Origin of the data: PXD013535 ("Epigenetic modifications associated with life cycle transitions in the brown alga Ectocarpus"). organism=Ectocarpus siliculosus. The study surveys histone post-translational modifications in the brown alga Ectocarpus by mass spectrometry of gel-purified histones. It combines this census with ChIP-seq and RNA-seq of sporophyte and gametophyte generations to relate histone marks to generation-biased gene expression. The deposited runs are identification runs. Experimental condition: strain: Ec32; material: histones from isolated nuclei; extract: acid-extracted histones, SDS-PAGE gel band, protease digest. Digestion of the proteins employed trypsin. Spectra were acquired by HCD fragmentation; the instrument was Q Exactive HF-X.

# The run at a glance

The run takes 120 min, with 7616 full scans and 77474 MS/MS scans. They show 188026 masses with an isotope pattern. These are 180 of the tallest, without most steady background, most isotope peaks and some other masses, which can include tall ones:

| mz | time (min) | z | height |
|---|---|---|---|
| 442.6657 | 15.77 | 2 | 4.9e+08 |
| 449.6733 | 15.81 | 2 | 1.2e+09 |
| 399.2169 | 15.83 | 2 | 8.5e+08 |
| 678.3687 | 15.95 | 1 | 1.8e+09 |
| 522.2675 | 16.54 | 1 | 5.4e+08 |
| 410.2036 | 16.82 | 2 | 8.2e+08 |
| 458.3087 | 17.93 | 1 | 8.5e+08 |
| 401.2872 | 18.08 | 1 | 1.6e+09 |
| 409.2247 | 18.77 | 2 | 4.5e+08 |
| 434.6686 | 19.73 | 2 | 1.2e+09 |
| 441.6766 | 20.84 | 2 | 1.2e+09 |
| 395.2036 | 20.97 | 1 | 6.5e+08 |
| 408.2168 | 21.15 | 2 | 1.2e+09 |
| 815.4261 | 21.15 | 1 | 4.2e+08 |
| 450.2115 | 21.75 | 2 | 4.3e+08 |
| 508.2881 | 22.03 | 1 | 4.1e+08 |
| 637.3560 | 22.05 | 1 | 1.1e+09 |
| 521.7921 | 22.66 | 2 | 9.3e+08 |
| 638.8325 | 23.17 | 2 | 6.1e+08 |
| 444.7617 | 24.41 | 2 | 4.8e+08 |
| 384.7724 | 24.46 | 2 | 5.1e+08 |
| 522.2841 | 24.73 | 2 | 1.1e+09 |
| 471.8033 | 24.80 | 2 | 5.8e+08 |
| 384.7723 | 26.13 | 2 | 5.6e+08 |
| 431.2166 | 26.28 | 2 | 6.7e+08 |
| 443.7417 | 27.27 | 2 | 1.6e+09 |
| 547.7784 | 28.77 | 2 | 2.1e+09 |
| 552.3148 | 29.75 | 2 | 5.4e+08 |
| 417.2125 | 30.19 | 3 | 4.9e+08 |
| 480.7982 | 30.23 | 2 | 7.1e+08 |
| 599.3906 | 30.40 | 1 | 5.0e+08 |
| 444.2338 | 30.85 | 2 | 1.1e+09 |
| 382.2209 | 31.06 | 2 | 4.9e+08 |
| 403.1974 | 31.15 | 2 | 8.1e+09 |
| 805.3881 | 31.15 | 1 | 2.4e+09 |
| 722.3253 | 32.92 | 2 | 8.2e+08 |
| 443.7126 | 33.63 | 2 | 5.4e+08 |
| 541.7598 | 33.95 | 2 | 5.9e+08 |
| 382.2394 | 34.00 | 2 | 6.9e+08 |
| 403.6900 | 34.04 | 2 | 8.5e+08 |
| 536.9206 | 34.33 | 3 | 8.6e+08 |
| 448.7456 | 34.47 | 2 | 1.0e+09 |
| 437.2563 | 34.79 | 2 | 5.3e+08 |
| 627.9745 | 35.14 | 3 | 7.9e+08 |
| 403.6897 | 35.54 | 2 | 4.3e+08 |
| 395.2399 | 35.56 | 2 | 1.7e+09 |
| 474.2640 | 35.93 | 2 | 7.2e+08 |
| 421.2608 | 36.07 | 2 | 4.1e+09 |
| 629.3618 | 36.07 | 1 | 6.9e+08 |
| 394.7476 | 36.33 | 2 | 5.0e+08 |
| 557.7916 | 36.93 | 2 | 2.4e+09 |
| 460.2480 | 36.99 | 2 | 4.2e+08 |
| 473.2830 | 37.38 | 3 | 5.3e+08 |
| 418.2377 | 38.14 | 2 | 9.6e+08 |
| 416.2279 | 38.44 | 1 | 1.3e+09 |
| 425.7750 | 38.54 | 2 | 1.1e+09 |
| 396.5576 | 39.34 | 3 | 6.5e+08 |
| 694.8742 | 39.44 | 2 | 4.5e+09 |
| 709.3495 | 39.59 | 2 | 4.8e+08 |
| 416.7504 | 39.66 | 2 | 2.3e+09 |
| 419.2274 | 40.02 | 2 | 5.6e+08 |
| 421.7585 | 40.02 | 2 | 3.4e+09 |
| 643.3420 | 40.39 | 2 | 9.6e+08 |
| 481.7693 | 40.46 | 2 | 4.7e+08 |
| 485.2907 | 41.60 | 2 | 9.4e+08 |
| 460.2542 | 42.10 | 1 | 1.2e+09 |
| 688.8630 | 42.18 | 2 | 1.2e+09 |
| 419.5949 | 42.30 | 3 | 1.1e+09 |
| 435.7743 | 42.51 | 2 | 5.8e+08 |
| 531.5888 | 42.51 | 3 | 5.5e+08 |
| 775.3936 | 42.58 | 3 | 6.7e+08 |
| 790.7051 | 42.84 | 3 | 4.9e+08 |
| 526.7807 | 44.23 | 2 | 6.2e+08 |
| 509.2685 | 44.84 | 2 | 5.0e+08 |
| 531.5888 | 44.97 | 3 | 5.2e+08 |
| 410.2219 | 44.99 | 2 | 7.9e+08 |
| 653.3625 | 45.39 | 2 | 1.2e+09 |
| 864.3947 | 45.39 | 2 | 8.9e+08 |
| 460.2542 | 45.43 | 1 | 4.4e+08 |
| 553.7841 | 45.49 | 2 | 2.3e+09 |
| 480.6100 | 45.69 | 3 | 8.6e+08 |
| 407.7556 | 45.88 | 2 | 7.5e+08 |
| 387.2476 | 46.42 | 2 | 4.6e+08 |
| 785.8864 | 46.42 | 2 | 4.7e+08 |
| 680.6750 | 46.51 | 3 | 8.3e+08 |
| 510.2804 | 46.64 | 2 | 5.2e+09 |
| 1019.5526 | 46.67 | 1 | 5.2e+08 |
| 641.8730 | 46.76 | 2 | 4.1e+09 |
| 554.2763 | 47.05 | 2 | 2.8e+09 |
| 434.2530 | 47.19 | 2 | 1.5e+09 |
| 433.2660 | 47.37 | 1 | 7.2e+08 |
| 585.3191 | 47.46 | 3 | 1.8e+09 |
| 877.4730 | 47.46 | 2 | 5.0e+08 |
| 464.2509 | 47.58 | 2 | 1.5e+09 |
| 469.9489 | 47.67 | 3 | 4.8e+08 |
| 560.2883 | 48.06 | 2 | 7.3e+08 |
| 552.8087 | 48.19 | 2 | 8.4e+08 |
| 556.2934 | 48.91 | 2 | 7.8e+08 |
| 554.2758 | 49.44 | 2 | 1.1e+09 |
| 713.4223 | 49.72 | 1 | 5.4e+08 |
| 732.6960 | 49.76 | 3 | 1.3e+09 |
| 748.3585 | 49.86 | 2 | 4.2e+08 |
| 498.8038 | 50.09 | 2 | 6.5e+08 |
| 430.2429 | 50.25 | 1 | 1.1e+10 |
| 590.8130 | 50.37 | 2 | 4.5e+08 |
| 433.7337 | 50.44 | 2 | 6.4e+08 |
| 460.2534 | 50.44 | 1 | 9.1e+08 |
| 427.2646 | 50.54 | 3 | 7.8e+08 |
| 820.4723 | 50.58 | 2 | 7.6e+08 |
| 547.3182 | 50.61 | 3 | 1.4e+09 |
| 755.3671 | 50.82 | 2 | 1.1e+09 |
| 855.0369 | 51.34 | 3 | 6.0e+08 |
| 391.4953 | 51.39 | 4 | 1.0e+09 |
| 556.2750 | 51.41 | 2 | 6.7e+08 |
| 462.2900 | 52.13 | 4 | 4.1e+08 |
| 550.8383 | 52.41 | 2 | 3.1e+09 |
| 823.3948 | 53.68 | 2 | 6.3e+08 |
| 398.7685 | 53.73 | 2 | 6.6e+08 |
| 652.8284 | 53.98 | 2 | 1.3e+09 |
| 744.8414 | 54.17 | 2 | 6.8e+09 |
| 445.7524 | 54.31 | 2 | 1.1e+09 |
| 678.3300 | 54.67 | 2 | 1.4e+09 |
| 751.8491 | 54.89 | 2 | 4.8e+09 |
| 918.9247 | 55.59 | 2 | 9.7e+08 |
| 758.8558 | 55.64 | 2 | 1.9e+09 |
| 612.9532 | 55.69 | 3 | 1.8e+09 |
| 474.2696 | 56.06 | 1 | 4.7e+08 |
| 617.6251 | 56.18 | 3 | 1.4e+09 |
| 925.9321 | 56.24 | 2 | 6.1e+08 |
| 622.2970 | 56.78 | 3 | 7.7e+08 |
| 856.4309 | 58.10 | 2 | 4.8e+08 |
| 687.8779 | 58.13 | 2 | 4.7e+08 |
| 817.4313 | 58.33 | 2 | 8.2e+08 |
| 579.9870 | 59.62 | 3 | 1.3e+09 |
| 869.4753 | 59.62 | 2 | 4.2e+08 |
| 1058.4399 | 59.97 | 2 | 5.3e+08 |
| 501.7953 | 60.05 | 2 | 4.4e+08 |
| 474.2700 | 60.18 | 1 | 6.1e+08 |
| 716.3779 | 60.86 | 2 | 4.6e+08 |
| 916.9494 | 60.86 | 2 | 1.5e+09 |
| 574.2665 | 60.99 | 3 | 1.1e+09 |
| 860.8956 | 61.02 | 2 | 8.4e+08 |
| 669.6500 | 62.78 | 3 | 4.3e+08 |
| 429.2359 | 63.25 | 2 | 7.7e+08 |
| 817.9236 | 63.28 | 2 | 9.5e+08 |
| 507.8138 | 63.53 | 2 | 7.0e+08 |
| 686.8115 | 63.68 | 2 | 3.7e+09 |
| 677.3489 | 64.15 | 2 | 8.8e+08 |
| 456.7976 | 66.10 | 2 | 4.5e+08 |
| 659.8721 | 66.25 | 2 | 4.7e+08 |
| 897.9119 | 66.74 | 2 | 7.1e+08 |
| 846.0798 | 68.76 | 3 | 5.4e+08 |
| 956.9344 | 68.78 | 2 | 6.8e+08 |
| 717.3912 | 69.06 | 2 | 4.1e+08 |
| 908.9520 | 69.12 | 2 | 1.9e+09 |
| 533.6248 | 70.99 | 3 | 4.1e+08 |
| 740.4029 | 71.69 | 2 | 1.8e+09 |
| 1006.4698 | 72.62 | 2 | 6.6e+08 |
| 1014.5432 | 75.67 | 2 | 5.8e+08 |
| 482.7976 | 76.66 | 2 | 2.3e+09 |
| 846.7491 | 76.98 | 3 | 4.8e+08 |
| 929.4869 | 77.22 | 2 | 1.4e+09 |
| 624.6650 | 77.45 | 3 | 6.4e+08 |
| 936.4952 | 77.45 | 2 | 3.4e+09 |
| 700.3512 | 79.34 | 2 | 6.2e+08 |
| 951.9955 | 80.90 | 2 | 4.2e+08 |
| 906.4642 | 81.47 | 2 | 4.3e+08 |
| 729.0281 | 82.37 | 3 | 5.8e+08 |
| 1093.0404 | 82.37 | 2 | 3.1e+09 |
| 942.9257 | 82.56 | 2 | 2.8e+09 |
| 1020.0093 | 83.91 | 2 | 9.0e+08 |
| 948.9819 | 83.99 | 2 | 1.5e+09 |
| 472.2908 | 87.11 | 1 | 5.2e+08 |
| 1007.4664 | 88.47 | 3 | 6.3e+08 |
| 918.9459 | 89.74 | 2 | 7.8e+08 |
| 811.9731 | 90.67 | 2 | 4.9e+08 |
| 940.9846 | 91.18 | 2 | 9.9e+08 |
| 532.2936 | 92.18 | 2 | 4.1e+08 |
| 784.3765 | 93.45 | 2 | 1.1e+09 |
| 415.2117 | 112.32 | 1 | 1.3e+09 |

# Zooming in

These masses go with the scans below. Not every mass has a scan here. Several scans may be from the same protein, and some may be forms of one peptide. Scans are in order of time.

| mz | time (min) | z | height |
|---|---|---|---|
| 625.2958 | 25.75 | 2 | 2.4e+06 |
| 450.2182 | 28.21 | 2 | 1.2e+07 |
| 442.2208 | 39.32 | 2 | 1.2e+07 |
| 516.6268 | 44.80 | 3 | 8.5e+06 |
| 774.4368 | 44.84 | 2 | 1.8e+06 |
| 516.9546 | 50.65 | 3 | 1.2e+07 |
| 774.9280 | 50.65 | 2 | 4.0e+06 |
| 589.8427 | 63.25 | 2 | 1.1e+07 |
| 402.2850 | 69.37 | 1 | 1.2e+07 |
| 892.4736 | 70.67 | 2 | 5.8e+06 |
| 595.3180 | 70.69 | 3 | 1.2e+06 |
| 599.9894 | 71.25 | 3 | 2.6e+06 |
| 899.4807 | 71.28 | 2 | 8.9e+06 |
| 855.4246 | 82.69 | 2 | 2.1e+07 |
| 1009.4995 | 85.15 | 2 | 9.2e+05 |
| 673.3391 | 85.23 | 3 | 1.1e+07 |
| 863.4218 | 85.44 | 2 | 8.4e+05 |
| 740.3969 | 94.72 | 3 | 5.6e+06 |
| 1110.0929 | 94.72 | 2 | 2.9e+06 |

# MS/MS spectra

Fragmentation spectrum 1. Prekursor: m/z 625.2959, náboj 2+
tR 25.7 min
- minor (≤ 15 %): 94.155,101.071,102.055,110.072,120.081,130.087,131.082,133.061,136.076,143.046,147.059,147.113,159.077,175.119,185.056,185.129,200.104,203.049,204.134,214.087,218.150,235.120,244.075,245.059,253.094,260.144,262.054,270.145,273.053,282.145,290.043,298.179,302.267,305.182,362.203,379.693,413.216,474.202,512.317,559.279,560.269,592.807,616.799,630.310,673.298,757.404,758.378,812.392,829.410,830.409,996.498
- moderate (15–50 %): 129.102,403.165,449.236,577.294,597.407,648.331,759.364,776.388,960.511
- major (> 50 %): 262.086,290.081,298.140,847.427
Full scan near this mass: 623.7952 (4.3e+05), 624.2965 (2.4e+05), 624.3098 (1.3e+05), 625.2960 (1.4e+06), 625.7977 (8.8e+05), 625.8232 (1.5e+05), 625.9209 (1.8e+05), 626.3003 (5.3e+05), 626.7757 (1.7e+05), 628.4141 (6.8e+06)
Fragment matches: no assignments
ID: unidentified

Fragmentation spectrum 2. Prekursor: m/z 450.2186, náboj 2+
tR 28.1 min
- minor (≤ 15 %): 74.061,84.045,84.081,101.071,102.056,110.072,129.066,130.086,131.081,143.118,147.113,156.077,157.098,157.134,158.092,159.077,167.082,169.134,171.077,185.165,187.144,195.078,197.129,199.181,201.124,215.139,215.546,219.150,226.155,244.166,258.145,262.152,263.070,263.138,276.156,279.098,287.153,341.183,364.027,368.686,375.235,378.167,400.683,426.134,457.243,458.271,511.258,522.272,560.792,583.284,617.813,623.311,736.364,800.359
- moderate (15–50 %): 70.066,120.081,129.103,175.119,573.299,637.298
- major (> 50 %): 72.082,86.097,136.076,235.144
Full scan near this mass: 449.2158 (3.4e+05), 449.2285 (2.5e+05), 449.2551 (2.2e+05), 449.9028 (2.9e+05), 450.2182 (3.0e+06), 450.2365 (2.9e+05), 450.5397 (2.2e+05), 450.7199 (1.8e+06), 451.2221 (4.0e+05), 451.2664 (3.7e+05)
Fragment matches:
- 72.08: imm V
- 86.10: imm L/I
- 136.08: imm Y
- 158.09: y1-NH3
- 175.12: y1
- 201.12: internal IS
- 235.14: a2
- 262.15: y2
- 263.07: internal DM[+15.9949]
- 263.14: b2
- 279.10: internal YD
- 368.69: y6-CH4SO 2+
- 375.24: y3
- 378.17: b3
- 400.68: y6 2+
- 426.13: internal YDM[+15.9949]
- 458.27: y4-CH4SO
- 522.27: y4
- 573.30: y5-CH4SO
- 637.30: y5
- 736.36: y6-CH4SO
- 800.36: y6
ID: VYDM[+15.9949]ISR
P(correct): 0.99
Lower-ranked matches: none found
Source protein: RNA helicase (EIF4A, D7FQL1)

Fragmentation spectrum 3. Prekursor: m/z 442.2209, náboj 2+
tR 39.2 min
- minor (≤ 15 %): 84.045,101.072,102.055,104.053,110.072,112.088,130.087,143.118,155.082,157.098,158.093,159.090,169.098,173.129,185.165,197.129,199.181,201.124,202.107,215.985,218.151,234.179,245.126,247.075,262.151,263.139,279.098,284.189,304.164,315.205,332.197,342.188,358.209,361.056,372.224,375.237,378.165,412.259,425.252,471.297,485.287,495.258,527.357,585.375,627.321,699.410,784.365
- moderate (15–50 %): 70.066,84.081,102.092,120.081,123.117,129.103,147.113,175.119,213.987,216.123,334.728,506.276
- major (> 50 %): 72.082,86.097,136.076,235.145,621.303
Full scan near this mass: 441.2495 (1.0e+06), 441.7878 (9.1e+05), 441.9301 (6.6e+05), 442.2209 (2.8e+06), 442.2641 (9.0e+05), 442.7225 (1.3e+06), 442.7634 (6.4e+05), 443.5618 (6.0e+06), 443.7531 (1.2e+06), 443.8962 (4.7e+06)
Against scan 2, the neutral mass is about 16.00 Da lighter. Recurring here: scan 2's b2, b3, y1, y2 and y3. Shifted by that mass: scan 2's y4 to 506.28, y5 to 621.30, y6 to 784.37.
Fragment matches:
- 72.08: imm V
- 86.10: imm L/I
- 104.05: imm M
- 112.09: imm R-NH3
- 136.08: imm Y
- 158.09: y1-NH3
- 173.13: internal IS-CO
- 175.12: y1
- 201.12: internal IS
- 235.15: a2
- 245.13: b2-H2O
- 247.08: internal DM
- 262.15: y2
- 263.14: b2
- 279.10: internal YD
- 358.21: y3-NH3
- 375.24: y3
- 378.17: b3
- 506.28: y4
- 621.30: y5
- 784.37: y6
ID: VYDMISR
P(correct): 0.99
Lower-ranked matches: none found
Source protein: RNA helicase (EIF4A, D7FQL1)

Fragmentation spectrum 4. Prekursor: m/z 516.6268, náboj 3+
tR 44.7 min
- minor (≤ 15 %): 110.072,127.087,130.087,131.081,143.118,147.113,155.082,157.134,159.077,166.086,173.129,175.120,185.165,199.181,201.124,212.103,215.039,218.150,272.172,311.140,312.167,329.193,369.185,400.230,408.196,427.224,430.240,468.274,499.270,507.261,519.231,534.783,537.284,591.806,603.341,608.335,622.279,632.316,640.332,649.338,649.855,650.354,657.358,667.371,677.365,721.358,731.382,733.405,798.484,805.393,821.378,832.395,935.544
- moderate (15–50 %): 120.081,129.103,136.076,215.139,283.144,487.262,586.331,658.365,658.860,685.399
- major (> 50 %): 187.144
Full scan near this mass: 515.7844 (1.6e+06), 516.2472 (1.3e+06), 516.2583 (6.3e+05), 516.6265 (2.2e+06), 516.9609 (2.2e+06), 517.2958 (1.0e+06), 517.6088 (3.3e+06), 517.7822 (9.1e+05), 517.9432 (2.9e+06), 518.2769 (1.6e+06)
Fragment matches:
- 110.07: imm H
- 127.09: internal PG-CO
- 131.08: internal GT-CO
- 155.08: internal PG
- 159.08: internal GT
- 175.12: y1
- 187.14: a2
- 215.14: b2
- 312.17: y3-NH3
- 329.19: y3
- 408.20: internal NGVH
- 430.24: y4
- 468.27: y9 2+
- 487.26: y5
- 586.33: y6
- 603.34: y12 2+
- 650.35: b13-NH3 2+
- 658.37: y13-H2O 2+
- 667.37: y13 2+
- 685.40: y7
- 798.48: y8
- 935.54: y9
ID: TLQNGVHIVVGTPGR
P(correct): 0.99
Lower-ranked matches: none found
Source protein: RNA helicase (EIF4A, D7FQL1)

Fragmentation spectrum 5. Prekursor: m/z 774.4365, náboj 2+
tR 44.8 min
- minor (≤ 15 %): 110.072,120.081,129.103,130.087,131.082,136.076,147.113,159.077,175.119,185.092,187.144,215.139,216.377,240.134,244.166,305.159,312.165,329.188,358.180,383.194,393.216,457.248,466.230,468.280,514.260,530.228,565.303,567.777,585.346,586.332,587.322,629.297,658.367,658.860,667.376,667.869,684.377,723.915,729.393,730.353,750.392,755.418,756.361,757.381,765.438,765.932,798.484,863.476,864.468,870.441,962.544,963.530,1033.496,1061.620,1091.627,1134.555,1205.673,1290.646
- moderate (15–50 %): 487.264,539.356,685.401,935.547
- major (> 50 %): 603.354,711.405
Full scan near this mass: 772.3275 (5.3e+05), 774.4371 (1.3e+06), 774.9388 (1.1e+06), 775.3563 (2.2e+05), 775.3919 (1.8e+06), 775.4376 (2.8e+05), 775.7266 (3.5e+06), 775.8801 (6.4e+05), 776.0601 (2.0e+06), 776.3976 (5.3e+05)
Same neutral mass as scan 4, at another charge and at about the same time. The peaks in common include scan 4's y1, y5, y6, y7, y8, y9, y9 2+ and y13 2+.
Fragment matches:
- 110.07: imm H
- 175.12: y1
- 187.14: a2
- 215.14: b2
- 312.17: y3-NH3
- 457.25: b4
- 468.28: y9 2+
- 487.26: y5
- 514.26: b5
- 586.33: y6
- 658.37: y13-H2O 2+
- 667.38: y13 2+
- 685.40: y7
- 723.92: y14 2+
- 750.39: b7
- 765.44: parent-H2O 2+
- 765.93: parent-NH3 2+
- 798.48: y8
- 863.48: b8
- 935.55: y9
- 962.54: b9
- 1061.62: b10
- 1091.63: y11
- 1205.67: y12
ID: TLQNGVHIVVGTPGR
P(correct): 0.99
Lower-ranked matches: none found
Source protein: RNA helicase (EIF4A, D7FQL1)
Further peaks fit a co-eluting peptide: KYSQGNVSAVGVTYDGHTALTR (3+), giving y7 755.42, y8 870.44, y10 1134.56, y12 1290.65

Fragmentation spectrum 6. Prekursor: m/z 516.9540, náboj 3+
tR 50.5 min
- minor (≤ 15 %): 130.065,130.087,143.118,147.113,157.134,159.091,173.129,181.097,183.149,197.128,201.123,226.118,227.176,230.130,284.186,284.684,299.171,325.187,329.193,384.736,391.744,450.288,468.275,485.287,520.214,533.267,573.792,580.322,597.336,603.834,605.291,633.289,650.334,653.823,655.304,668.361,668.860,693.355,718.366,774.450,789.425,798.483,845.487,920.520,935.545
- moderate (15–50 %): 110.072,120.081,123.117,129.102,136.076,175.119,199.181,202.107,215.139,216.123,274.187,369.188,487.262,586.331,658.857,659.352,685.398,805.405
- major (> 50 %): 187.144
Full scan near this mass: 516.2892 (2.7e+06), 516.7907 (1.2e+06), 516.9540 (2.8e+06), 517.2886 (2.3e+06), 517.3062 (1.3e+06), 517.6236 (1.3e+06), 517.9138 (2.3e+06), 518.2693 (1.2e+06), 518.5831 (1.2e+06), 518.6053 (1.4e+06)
Against scan 4, this peptide measures about 0.98 Da heavier. Shared peaks include scan 4's y1, y3, y5, y6, y7, y8, y9 and y9 2+. Shifted by that mass, divided by the ion's charge: scan 4's y12 2+ to 603.83.
Fragment matches:
- 110.07: imm H
- 175.12: y1
- 187.14: a2
- 197.13: b2-H2O
- 215.14: b2
- 325.19: b3-H2O
- 329.19: y3
- 468.28: y9 2+
- 487.26: y5
- 586.33: y6
- 603.83: y12 2+
- 658.86: y13-H2O 2+
- 685.40: y7
- 798.48: y8
- 935.55: y9
ID: TLQN[+0.9840]GVHIVVGTPGR
P(correct): 0.95
Lower-ranked matches: none found
Source protein: RNA helicase (EIF4A, D7FQL1)

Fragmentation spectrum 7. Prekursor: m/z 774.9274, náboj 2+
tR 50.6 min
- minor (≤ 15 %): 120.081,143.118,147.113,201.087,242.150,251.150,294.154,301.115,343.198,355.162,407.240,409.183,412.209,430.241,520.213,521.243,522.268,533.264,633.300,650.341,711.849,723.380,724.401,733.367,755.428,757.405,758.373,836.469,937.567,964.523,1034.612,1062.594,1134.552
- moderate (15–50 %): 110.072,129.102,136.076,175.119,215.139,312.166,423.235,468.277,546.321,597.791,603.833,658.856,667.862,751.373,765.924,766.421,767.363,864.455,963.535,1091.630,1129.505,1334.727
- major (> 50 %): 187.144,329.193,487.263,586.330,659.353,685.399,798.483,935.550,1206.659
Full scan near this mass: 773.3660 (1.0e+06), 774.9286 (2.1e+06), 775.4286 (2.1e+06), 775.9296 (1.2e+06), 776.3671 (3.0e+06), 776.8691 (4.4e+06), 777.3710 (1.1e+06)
The same neutral mass as scan 6, at another charge and at about the same time. Recurring here: that scan's y3, y5, y6, y7, y8, y9, y9 2+ and y12 2+.
Fragment matches:
- 110.07: imm H
- 175.12: y1
- 187.14: a2
- 215.14: b2
- 242.15: internal LQ
- 251.15: internal HI
- 294.15: internal GVH
- 301.12: internal QN[+0.9840]G
- 312.17: y3-NH3
- 329.19: y3
- 343.20: b3
- 407.24: internal GVHI
- 409.18: internal N[+0.9840]GVH
- 430.24: y4
- 468.28: y9 2+
- 487.26: y5
- 546.32: y11 2+
- 586.33: y6
- 603.83: y12 2+
- 658.86: y13-H2O 2+
- 667.86: y13 2+
- 685.40: y7
- 723.38: a7
- 724.40: y14 2+
- 733.37: b7-H2O
- 751.37: b7
- 765.92: parent-H2O 2+
- 766.42: parent-NH3 2+
- 798.48: y8
- 864.46: b8
- 935.55: y9
- 963.54: b9
- 1034.61: y10
- 1062.59: b10
- 1091.63: y11
- 1206.66: y12
- 1334.73: y13
ID: TLQN[+0.9840]GVHIVVGTPGR
P(correct): 0.99
Lower-ranked matches: none found
Source protein: RNA helicase (EIF4A, D7FQL1)

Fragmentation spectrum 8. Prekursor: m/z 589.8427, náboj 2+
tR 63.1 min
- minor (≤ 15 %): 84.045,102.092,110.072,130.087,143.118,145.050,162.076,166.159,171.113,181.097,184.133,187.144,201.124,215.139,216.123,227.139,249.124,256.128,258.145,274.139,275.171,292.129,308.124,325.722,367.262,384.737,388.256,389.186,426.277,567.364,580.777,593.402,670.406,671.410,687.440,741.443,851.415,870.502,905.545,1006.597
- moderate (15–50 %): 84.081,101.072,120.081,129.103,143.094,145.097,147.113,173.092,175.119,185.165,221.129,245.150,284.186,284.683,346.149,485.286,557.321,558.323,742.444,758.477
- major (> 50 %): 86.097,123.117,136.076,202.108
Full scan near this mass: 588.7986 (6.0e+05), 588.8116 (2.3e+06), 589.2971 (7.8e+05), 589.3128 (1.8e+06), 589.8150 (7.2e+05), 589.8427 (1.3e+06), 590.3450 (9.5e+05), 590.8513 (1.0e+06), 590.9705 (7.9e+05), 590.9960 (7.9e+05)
Fragment matches:
- 84.05: imm Q-NH3
- 84.08: imm K-NH3
- 86.10: imm L/I
- 101.07: imm Q
- 120.08: imm F
- 129.10: y1-H2O
- 130.09: y1-NH3
- 145.10: a2
- 147.11: y1
- 173.09: b2
- 256.13: b3-H2O
- 258.15: y2-NH3
- 274.14: b3
- 275.17: y2
- 388.26: y3
- 687.44: y6
- 758.48: y7
- 905.55: y8
- 1006.60: y9
ID: TATFAVSILQK
P(correct): 0.99
Lower-ranked matches: none found
Source protein: RNA helicase (EIF4A, D7FQL1)
Further peaks fit a co-eluting peptide: SGYQALPWVR (2+), giving y1 175.12, b3 308.12, y4 557.32, y5 670.41, y6 741.44

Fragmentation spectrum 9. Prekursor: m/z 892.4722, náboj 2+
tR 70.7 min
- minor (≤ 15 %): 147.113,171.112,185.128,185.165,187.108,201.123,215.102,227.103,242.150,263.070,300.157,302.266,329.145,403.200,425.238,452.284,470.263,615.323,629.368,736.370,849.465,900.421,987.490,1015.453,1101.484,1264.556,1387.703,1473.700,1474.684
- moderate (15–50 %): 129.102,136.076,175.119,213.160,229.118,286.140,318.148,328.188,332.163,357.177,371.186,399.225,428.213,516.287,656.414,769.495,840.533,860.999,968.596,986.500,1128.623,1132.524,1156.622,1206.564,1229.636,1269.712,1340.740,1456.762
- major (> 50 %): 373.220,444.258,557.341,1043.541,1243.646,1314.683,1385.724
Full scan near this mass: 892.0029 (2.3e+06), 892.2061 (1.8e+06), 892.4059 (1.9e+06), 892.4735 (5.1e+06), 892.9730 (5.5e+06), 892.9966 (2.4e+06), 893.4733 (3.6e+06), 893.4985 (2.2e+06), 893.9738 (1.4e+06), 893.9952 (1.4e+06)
Fragment matches:
- 171.11: internal VA
- 175.12: y1
- 185.17: internal LV-CO
- 187.11: internal DV-CO
- 201.12: a2
- 213.16: internal LV
- 215.10: internal DV
- 229.12: b2
- 242.15: internal VAA
- 286.14: internal DVA
- 328.19: b3
- 329.15: internal AAAD
- 357.18: internal DVAA
- 373.22: y3
- 399.23: b4
- 444.26: y4
- 470.26: b5
- 557.34: y5
- 656.41: y6
- 769.50: y7
- 840.53: y8
- 968.60: y9
- 1015.45: b10
- 1128.62: y10
- 1243.65: y11
- 1314.68: y12
- 1385.72: y13
- 1456.76: y14
ID: IDVAAADC[+57.0215]QALVLAPTR
P(correct): 0.99
Lower-ranked matches: none found
Source protein: RNA helicase (EIF4A, D7FQL1)
Further peaks fit a co-eluting peptide: IAM[+15.9949]LAILGHITAQNFR (2+), giving b2 185.13, b3 332.16, b5 516.29, b6 629.37, y6 736.37, y7 849.47, y9 1043.54, y10 1156.62, y11 1269.71, y12 1340.74

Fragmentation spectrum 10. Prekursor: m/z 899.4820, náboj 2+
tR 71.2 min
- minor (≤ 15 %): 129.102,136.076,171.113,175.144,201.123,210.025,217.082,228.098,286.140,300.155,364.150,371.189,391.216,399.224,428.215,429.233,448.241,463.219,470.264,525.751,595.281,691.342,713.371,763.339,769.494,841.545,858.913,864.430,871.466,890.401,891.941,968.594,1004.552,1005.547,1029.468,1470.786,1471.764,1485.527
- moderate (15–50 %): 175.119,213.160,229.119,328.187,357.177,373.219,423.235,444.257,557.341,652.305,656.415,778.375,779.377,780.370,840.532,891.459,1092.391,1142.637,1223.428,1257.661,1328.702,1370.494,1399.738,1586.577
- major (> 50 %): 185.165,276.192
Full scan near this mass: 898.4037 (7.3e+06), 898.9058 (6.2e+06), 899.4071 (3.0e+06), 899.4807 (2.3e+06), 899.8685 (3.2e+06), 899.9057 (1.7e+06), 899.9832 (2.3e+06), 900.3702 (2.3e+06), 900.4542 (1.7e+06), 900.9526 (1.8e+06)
Compared with scan 9, this peptide measures about 14.02 Da heavier. Recurring here: that scan's y1, y3, y4, y5, y6, y7, y8 and y9. Shifted by that mass: scan 9's b10 to 1029.47, y10 to 1142.64, y11 to 1257.66, y12 to 1328.70, y13 to 1399.74.
Fragment matches:
- 175.12: y1
- 201.12: a2
- 229.12: b2
- 286.14: internal DVA
- 328.19: b3
- 357.18: internal DVAA
- 373.22: y3
- 399.22: b4
- 444.26: y4
- 470.26: b5
- 557.34: y5
- 656.42: y6
- 769.49: y7
- 840.53: y8
- 968.59: y9
- 1029.47: b10
- 1142.64: y10
- 1257.66: y11
- 1328.70: y12
- 1399.74: y13
- 1470.79: y14
ID: IDVAAADC[+71.0371]QALVLAPTR
P(correct): 0.90
Lower-ranked matches: none found
Source protein: RNA helicase (EIF4A, D7FQL1)

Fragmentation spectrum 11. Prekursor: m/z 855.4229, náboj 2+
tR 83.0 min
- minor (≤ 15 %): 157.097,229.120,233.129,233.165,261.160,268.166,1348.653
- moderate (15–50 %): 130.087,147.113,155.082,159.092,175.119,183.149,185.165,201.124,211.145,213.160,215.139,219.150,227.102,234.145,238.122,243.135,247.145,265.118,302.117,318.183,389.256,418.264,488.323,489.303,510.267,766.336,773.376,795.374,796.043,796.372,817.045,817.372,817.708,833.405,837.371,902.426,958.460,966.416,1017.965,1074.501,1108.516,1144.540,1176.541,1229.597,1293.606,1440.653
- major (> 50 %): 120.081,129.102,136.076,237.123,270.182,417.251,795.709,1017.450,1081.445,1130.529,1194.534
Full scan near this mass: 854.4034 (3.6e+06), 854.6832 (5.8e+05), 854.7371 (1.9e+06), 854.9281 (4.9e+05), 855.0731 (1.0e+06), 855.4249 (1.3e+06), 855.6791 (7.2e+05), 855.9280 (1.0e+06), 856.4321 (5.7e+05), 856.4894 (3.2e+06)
Fragment matches:
- 120.08: imm F
- 129.10: a2
- 157.10: b2
- 175.12: y1
- 270.18: b3
- 318.18: internal GLF
- 389.26: a4
- 417.25: b4
- 766.34: y6
- 773.38: y7-CH4SO
- 837.37: y7
- 902.43: y8-CH4SO
- 966.42: y8
- 1017.45: y9-CH4SO
- 1081.45: y9
- 1130.53: y10-CH4SO
- 1194.53: y10
- 1229.60: y11-CH4SO
- 1293.61: y11
- 1440.65: y12
ID: VGLFVLDEADEM[+15.9949]LSR
P(correct): 0.99
Lower-ranked matches: none found
Source protein: RNA helicase (EIF4A, D7FQL1)

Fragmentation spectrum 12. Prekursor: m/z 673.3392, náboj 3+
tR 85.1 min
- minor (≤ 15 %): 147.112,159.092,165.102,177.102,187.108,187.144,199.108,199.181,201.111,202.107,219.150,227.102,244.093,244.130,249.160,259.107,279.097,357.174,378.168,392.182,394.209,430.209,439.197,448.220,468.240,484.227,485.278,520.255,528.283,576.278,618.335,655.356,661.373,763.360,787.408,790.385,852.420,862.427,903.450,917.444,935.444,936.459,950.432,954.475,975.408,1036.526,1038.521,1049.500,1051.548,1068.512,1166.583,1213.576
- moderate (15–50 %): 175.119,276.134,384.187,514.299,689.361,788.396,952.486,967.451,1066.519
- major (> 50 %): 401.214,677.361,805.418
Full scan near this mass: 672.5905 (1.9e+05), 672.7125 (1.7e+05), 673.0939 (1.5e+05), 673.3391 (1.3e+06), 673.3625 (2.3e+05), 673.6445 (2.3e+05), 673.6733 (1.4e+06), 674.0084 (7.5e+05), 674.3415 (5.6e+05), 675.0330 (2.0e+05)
Fragment matches:
- 175.12: y1
- 177.10: a2
- 199.11: internal PE-CO
- 201.11: y3 2+
- 227.10: internal PE
- 244.09: internal DQ
- 244.13: internal KD
- 276.13: internal FQ
- 279.10: internal YD
- 357.17: internal DQI
- 378.17: internal YDV
- 384.19: y3-NH3
- 392.18: internal IYD
- 394.21: y6-H2O 2+
- 401.21: y3
- 430.21: b4-H2O
- 439.20: internal FQY
- 448.22: b4
- 484.23: b8 2+
- 514.30: y4
- 576.28: b5
- 677.36: y5
- 689.36: b6
- 787.41: y6-H2O
- 788.40: y6-NH3
- 805.42: y6
- 852.42: b7
- 950.43: b8-NH3
- 952.49: y7
- 967.45: b8
- 1038.52: a9
- 1049.50: b9-NH3
- 1051.55: y8
- 1066.52: b9
- 1166.58: y9
ID: GFKDQIYDVFQYLPER
P(correct): 0.99
Lower-ranked matches: none found
Source protein: RNA helicase (EIF4A, D7FQL1)

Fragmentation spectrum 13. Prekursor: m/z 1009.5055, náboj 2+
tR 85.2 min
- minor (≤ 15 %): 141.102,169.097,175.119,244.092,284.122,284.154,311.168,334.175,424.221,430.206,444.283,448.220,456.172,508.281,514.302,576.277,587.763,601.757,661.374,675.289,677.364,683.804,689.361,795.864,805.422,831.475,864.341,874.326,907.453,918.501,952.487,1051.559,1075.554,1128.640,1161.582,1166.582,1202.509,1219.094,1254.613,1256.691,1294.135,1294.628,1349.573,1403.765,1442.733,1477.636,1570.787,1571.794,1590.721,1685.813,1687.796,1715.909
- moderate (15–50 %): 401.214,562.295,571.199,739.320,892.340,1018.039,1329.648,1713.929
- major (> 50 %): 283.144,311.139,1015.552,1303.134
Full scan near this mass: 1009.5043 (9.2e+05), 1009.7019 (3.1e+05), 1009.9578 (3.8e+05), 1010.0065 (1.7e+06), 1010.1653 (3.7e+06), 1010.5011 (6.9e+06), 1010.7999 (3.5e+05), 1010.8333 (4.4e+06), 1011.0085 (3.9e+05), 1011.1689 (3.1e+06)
The same neutral mass as scan 12, at another charge and at about the same time. Recurring here: that scan's y1, y3, y4, y5, y6, y7, y8 and y9.
Fragment matches:
- 175.12: y1
- 401.21: y3
- 430.21: b4-H2O
- 448.22: b4
- 514.30: y4
- 576.28: b5
- 677.36: y5
- 689.36: b6
- 805.42: y6
- 907.45: y14 2+
- 952.49: y7
- 1051.56: y8
- 1166.58: y9
- 1329.65: y10
- 1442.73: y11
- 1570.79: y12
- 1571.79: y12 isotope
- 1685.81: y13
ID: GFKDQIYDVFQYLPER
P(correct): 0.99
Lower-ranked matches: none found
Source protein: RNA helicase (EIF4A, D7FQL1)
Further peaks fit a co-eluting peptide: YFIPADGDDPSHPNVFQLPSGLVGSGSVR (3+), giving b2 311.14, b3 424.22, y6 562.30, y10 918.50, y11 1015.55, y12 1128.64, y13 1256.69, y14 1403.77, y17 1713.93

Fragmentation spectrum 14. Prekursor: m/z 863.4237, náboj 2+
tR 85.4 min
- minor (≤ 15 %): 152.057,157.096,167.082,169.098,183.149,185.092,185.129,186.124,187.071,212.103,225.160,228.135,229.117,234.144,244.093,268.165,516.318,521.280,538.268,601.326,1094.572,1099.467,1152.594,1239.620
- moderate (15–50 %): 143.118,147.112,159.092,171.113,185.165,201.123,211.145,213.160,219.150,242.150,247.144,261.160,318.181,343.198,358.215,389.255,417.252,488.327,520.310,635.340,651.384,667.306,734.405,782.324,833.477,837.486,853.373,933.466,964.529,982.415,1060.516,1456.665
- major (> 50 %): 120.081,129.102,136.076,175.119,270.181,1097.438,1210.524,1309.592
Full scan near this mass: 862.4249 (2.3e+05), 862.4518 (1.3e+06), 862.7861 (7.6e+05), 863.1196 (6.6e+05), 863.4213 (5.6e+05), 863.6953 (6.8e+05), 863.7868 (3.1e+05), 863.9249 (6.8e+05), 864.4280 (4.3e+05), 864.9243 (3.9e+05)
Relative to scan 11, the neutral mass is about 16.00 Da heavier. The peaks in common include that scan's b2, b3, b4 and y1. Moved by the same mass: that scan's y7 to 853.37, y8 to 982.42, y9 to 1097.44, y10 to 1210.52, y11 to 1309.59.
Fragment matches:
- 120.08: imm F
- 129.10: a2
- 143.12: internal GL-CO
- 157.10: b2
- 171.11: internal GL
- 175.12: y1
- 185.17: internal VL-CO
- 187.07: internal AD
- 201.12: internal LS
- 213.16: internal VL
- 219.15: internal FV-CO
- 229.12: internal LD
- 247.14: internal FV
- 261.16: internal LF
- 270.18: b3
- 318.18: internal GLF
- 389.26: a4
- 417.25: b4
- 516.32: b5
- 538.27: y4
- 667.31: y5
- 853.37: y7
- 982.42: y8
- 1097.44: y9
- 1210.52: y10
- 1309.59: y11
- 1456.67: y12
ID: VGLFVLDEADEM[+31.9898]LSR
P(correct): 0.85
Lower-ranked matches: none found
Source protein: RNA helicase (EIF4A, D7FQL1)

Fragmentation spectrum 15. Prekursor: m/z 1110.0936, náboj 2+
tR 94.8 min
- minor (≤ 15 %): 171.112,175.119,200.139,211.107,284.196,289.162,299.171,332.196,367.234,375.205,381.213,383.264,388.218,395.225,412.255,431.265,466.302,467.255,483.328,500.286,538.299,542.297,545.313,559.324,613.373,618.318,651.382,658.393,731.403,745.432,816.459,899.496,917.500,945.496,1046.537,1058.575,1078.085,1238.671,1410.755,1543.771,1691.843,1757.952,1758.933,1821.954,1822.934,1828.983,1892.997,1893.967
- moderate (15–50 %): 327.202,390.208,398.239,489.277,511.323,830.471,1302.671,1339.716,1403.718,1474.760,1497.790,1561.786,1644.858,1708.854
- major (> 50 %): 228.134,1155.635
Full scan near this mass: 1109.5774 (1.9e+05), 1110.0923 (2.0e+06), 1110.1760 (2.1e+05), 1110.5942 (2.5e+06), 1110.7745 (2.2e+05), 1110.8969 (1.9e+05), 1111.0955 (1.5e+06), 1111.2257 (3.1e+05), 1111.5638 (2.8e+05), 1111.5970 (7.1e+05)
Fragment matches:
- 171.11: internal VA
- 175.12: y1
- 200.14: a2
- 211.11: b2-NH3
- 228.13: b2
- 284.20: internal VAL
- 289.16: y2
- 299.17: internal QVA
- 327.20: b3
- 332.20: internal ALF
- 381.21: b4-NH3
- 390.21: y3
- 398.24: b4
- 412.26: internal QVAL
- 431.27: internal VALF
- 483.33: a5
- 489.28: y4
- 511.32: b5
- 618.32: y5
- 658.39: b6
- 731.40: y6
- 816.46: b8
- 830.47: y7
- 899.50: b9-H2O
- 917.50: b9
- 945.50: y8
- 1046.54: b10-H2O
- 1058.58: y9
- 1078.09: parent-CH4SO 2+
- 1155.64: y10
- 1238.67: y11-CH4SO
- 1302.67: y11
- 1339.72: y12-CH4SO
- 1403.72: y12
- 1410.76: y13-CH4SO
- 1474.76: y13
- 1497.79: y14-CH4SO
- 1543.77: y14-H2O
- 1561.79: y14
- 1644.86: y15-CH4SO
- 1691.84: y15-NH3
- 1708.85: y15
- 1821.95: y16
- 1828.98: y17-CH4SO
ID: VQVALFSATM[+15.9949]PLDVLEVTNR
P(correct): 0.99
Lower-ranked matches: none found
Source protein: RNA helicase (EIF4A, D7FQL1)

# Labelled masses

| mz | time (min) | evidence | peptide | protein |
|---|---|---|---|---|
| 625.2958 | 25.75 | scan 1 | unassigned | - |
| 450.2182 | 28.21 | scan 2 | VYDM[+15.9949]ISR | EIF4A |
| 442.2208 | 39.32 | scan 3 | VYDMISR | EIF4A |
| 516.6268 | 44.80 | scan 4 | TLQNGVHIVVGTPGR | EIF4A |
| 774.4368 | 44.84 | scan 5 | TLQNGVHIVVGTPGR | EIF4A |
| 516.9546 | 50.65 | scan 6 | TLQN[+0.9840]GVHIVVGTPGR | EIF4A |
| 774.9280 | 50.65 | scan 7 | TLQN[+0.9840]GVHIVVGTPGR | EIF4A |
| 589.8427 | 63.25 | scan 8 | TATFAVSILQK | EIF4A |
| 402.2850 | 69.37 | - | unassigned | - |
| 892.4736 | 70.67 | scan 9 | IDVAAADC[+57.0215]QALVLAPTR | EIF4A |
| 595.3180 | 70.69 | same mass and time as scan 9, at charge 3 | IDVAAADC[+57.0215]QALVLAPTR | EIF4A |
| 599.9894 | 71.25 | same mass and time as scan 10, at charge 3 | IDVAAADC[+71.0371]QALVLAPTR | EIF4A |
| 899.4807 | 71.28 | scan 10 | IDVAAADC[+71.0371]QALVLAPTR | EIF4A |
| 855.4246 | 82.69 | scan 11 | VGLFVLDEADEM[+15.9949]LSR | EIF4A |
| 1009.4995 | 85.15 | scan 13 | GFKDQIYDVFQYLPER | EIF4A |
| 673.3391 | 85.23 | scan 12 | GFKDQIYDVFQYLPER | EIF4A |
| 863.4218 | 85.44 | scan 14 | VGLFVLDEADEM[+31.9898]LSR | EIF4A |
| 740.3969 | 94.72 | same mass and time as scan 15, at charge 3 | VQVALFSATM[+15.9949]PLDVLEVTNR | EIF4A |
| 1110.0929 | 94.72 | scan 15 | VQVALFSATM[+15.9949]PLDVLEVTNR | EIF4A |

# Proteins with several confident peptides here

- Scans 2, 3, 4, 5, 6, 7, 8, 9, 10, 11, 12, 13, 14 and 15: 7 peptides of RNA helicase (EIF4A, D7FQL1). These scans cover residues 82-109, 145-166 and 174-224 of its 404 residues.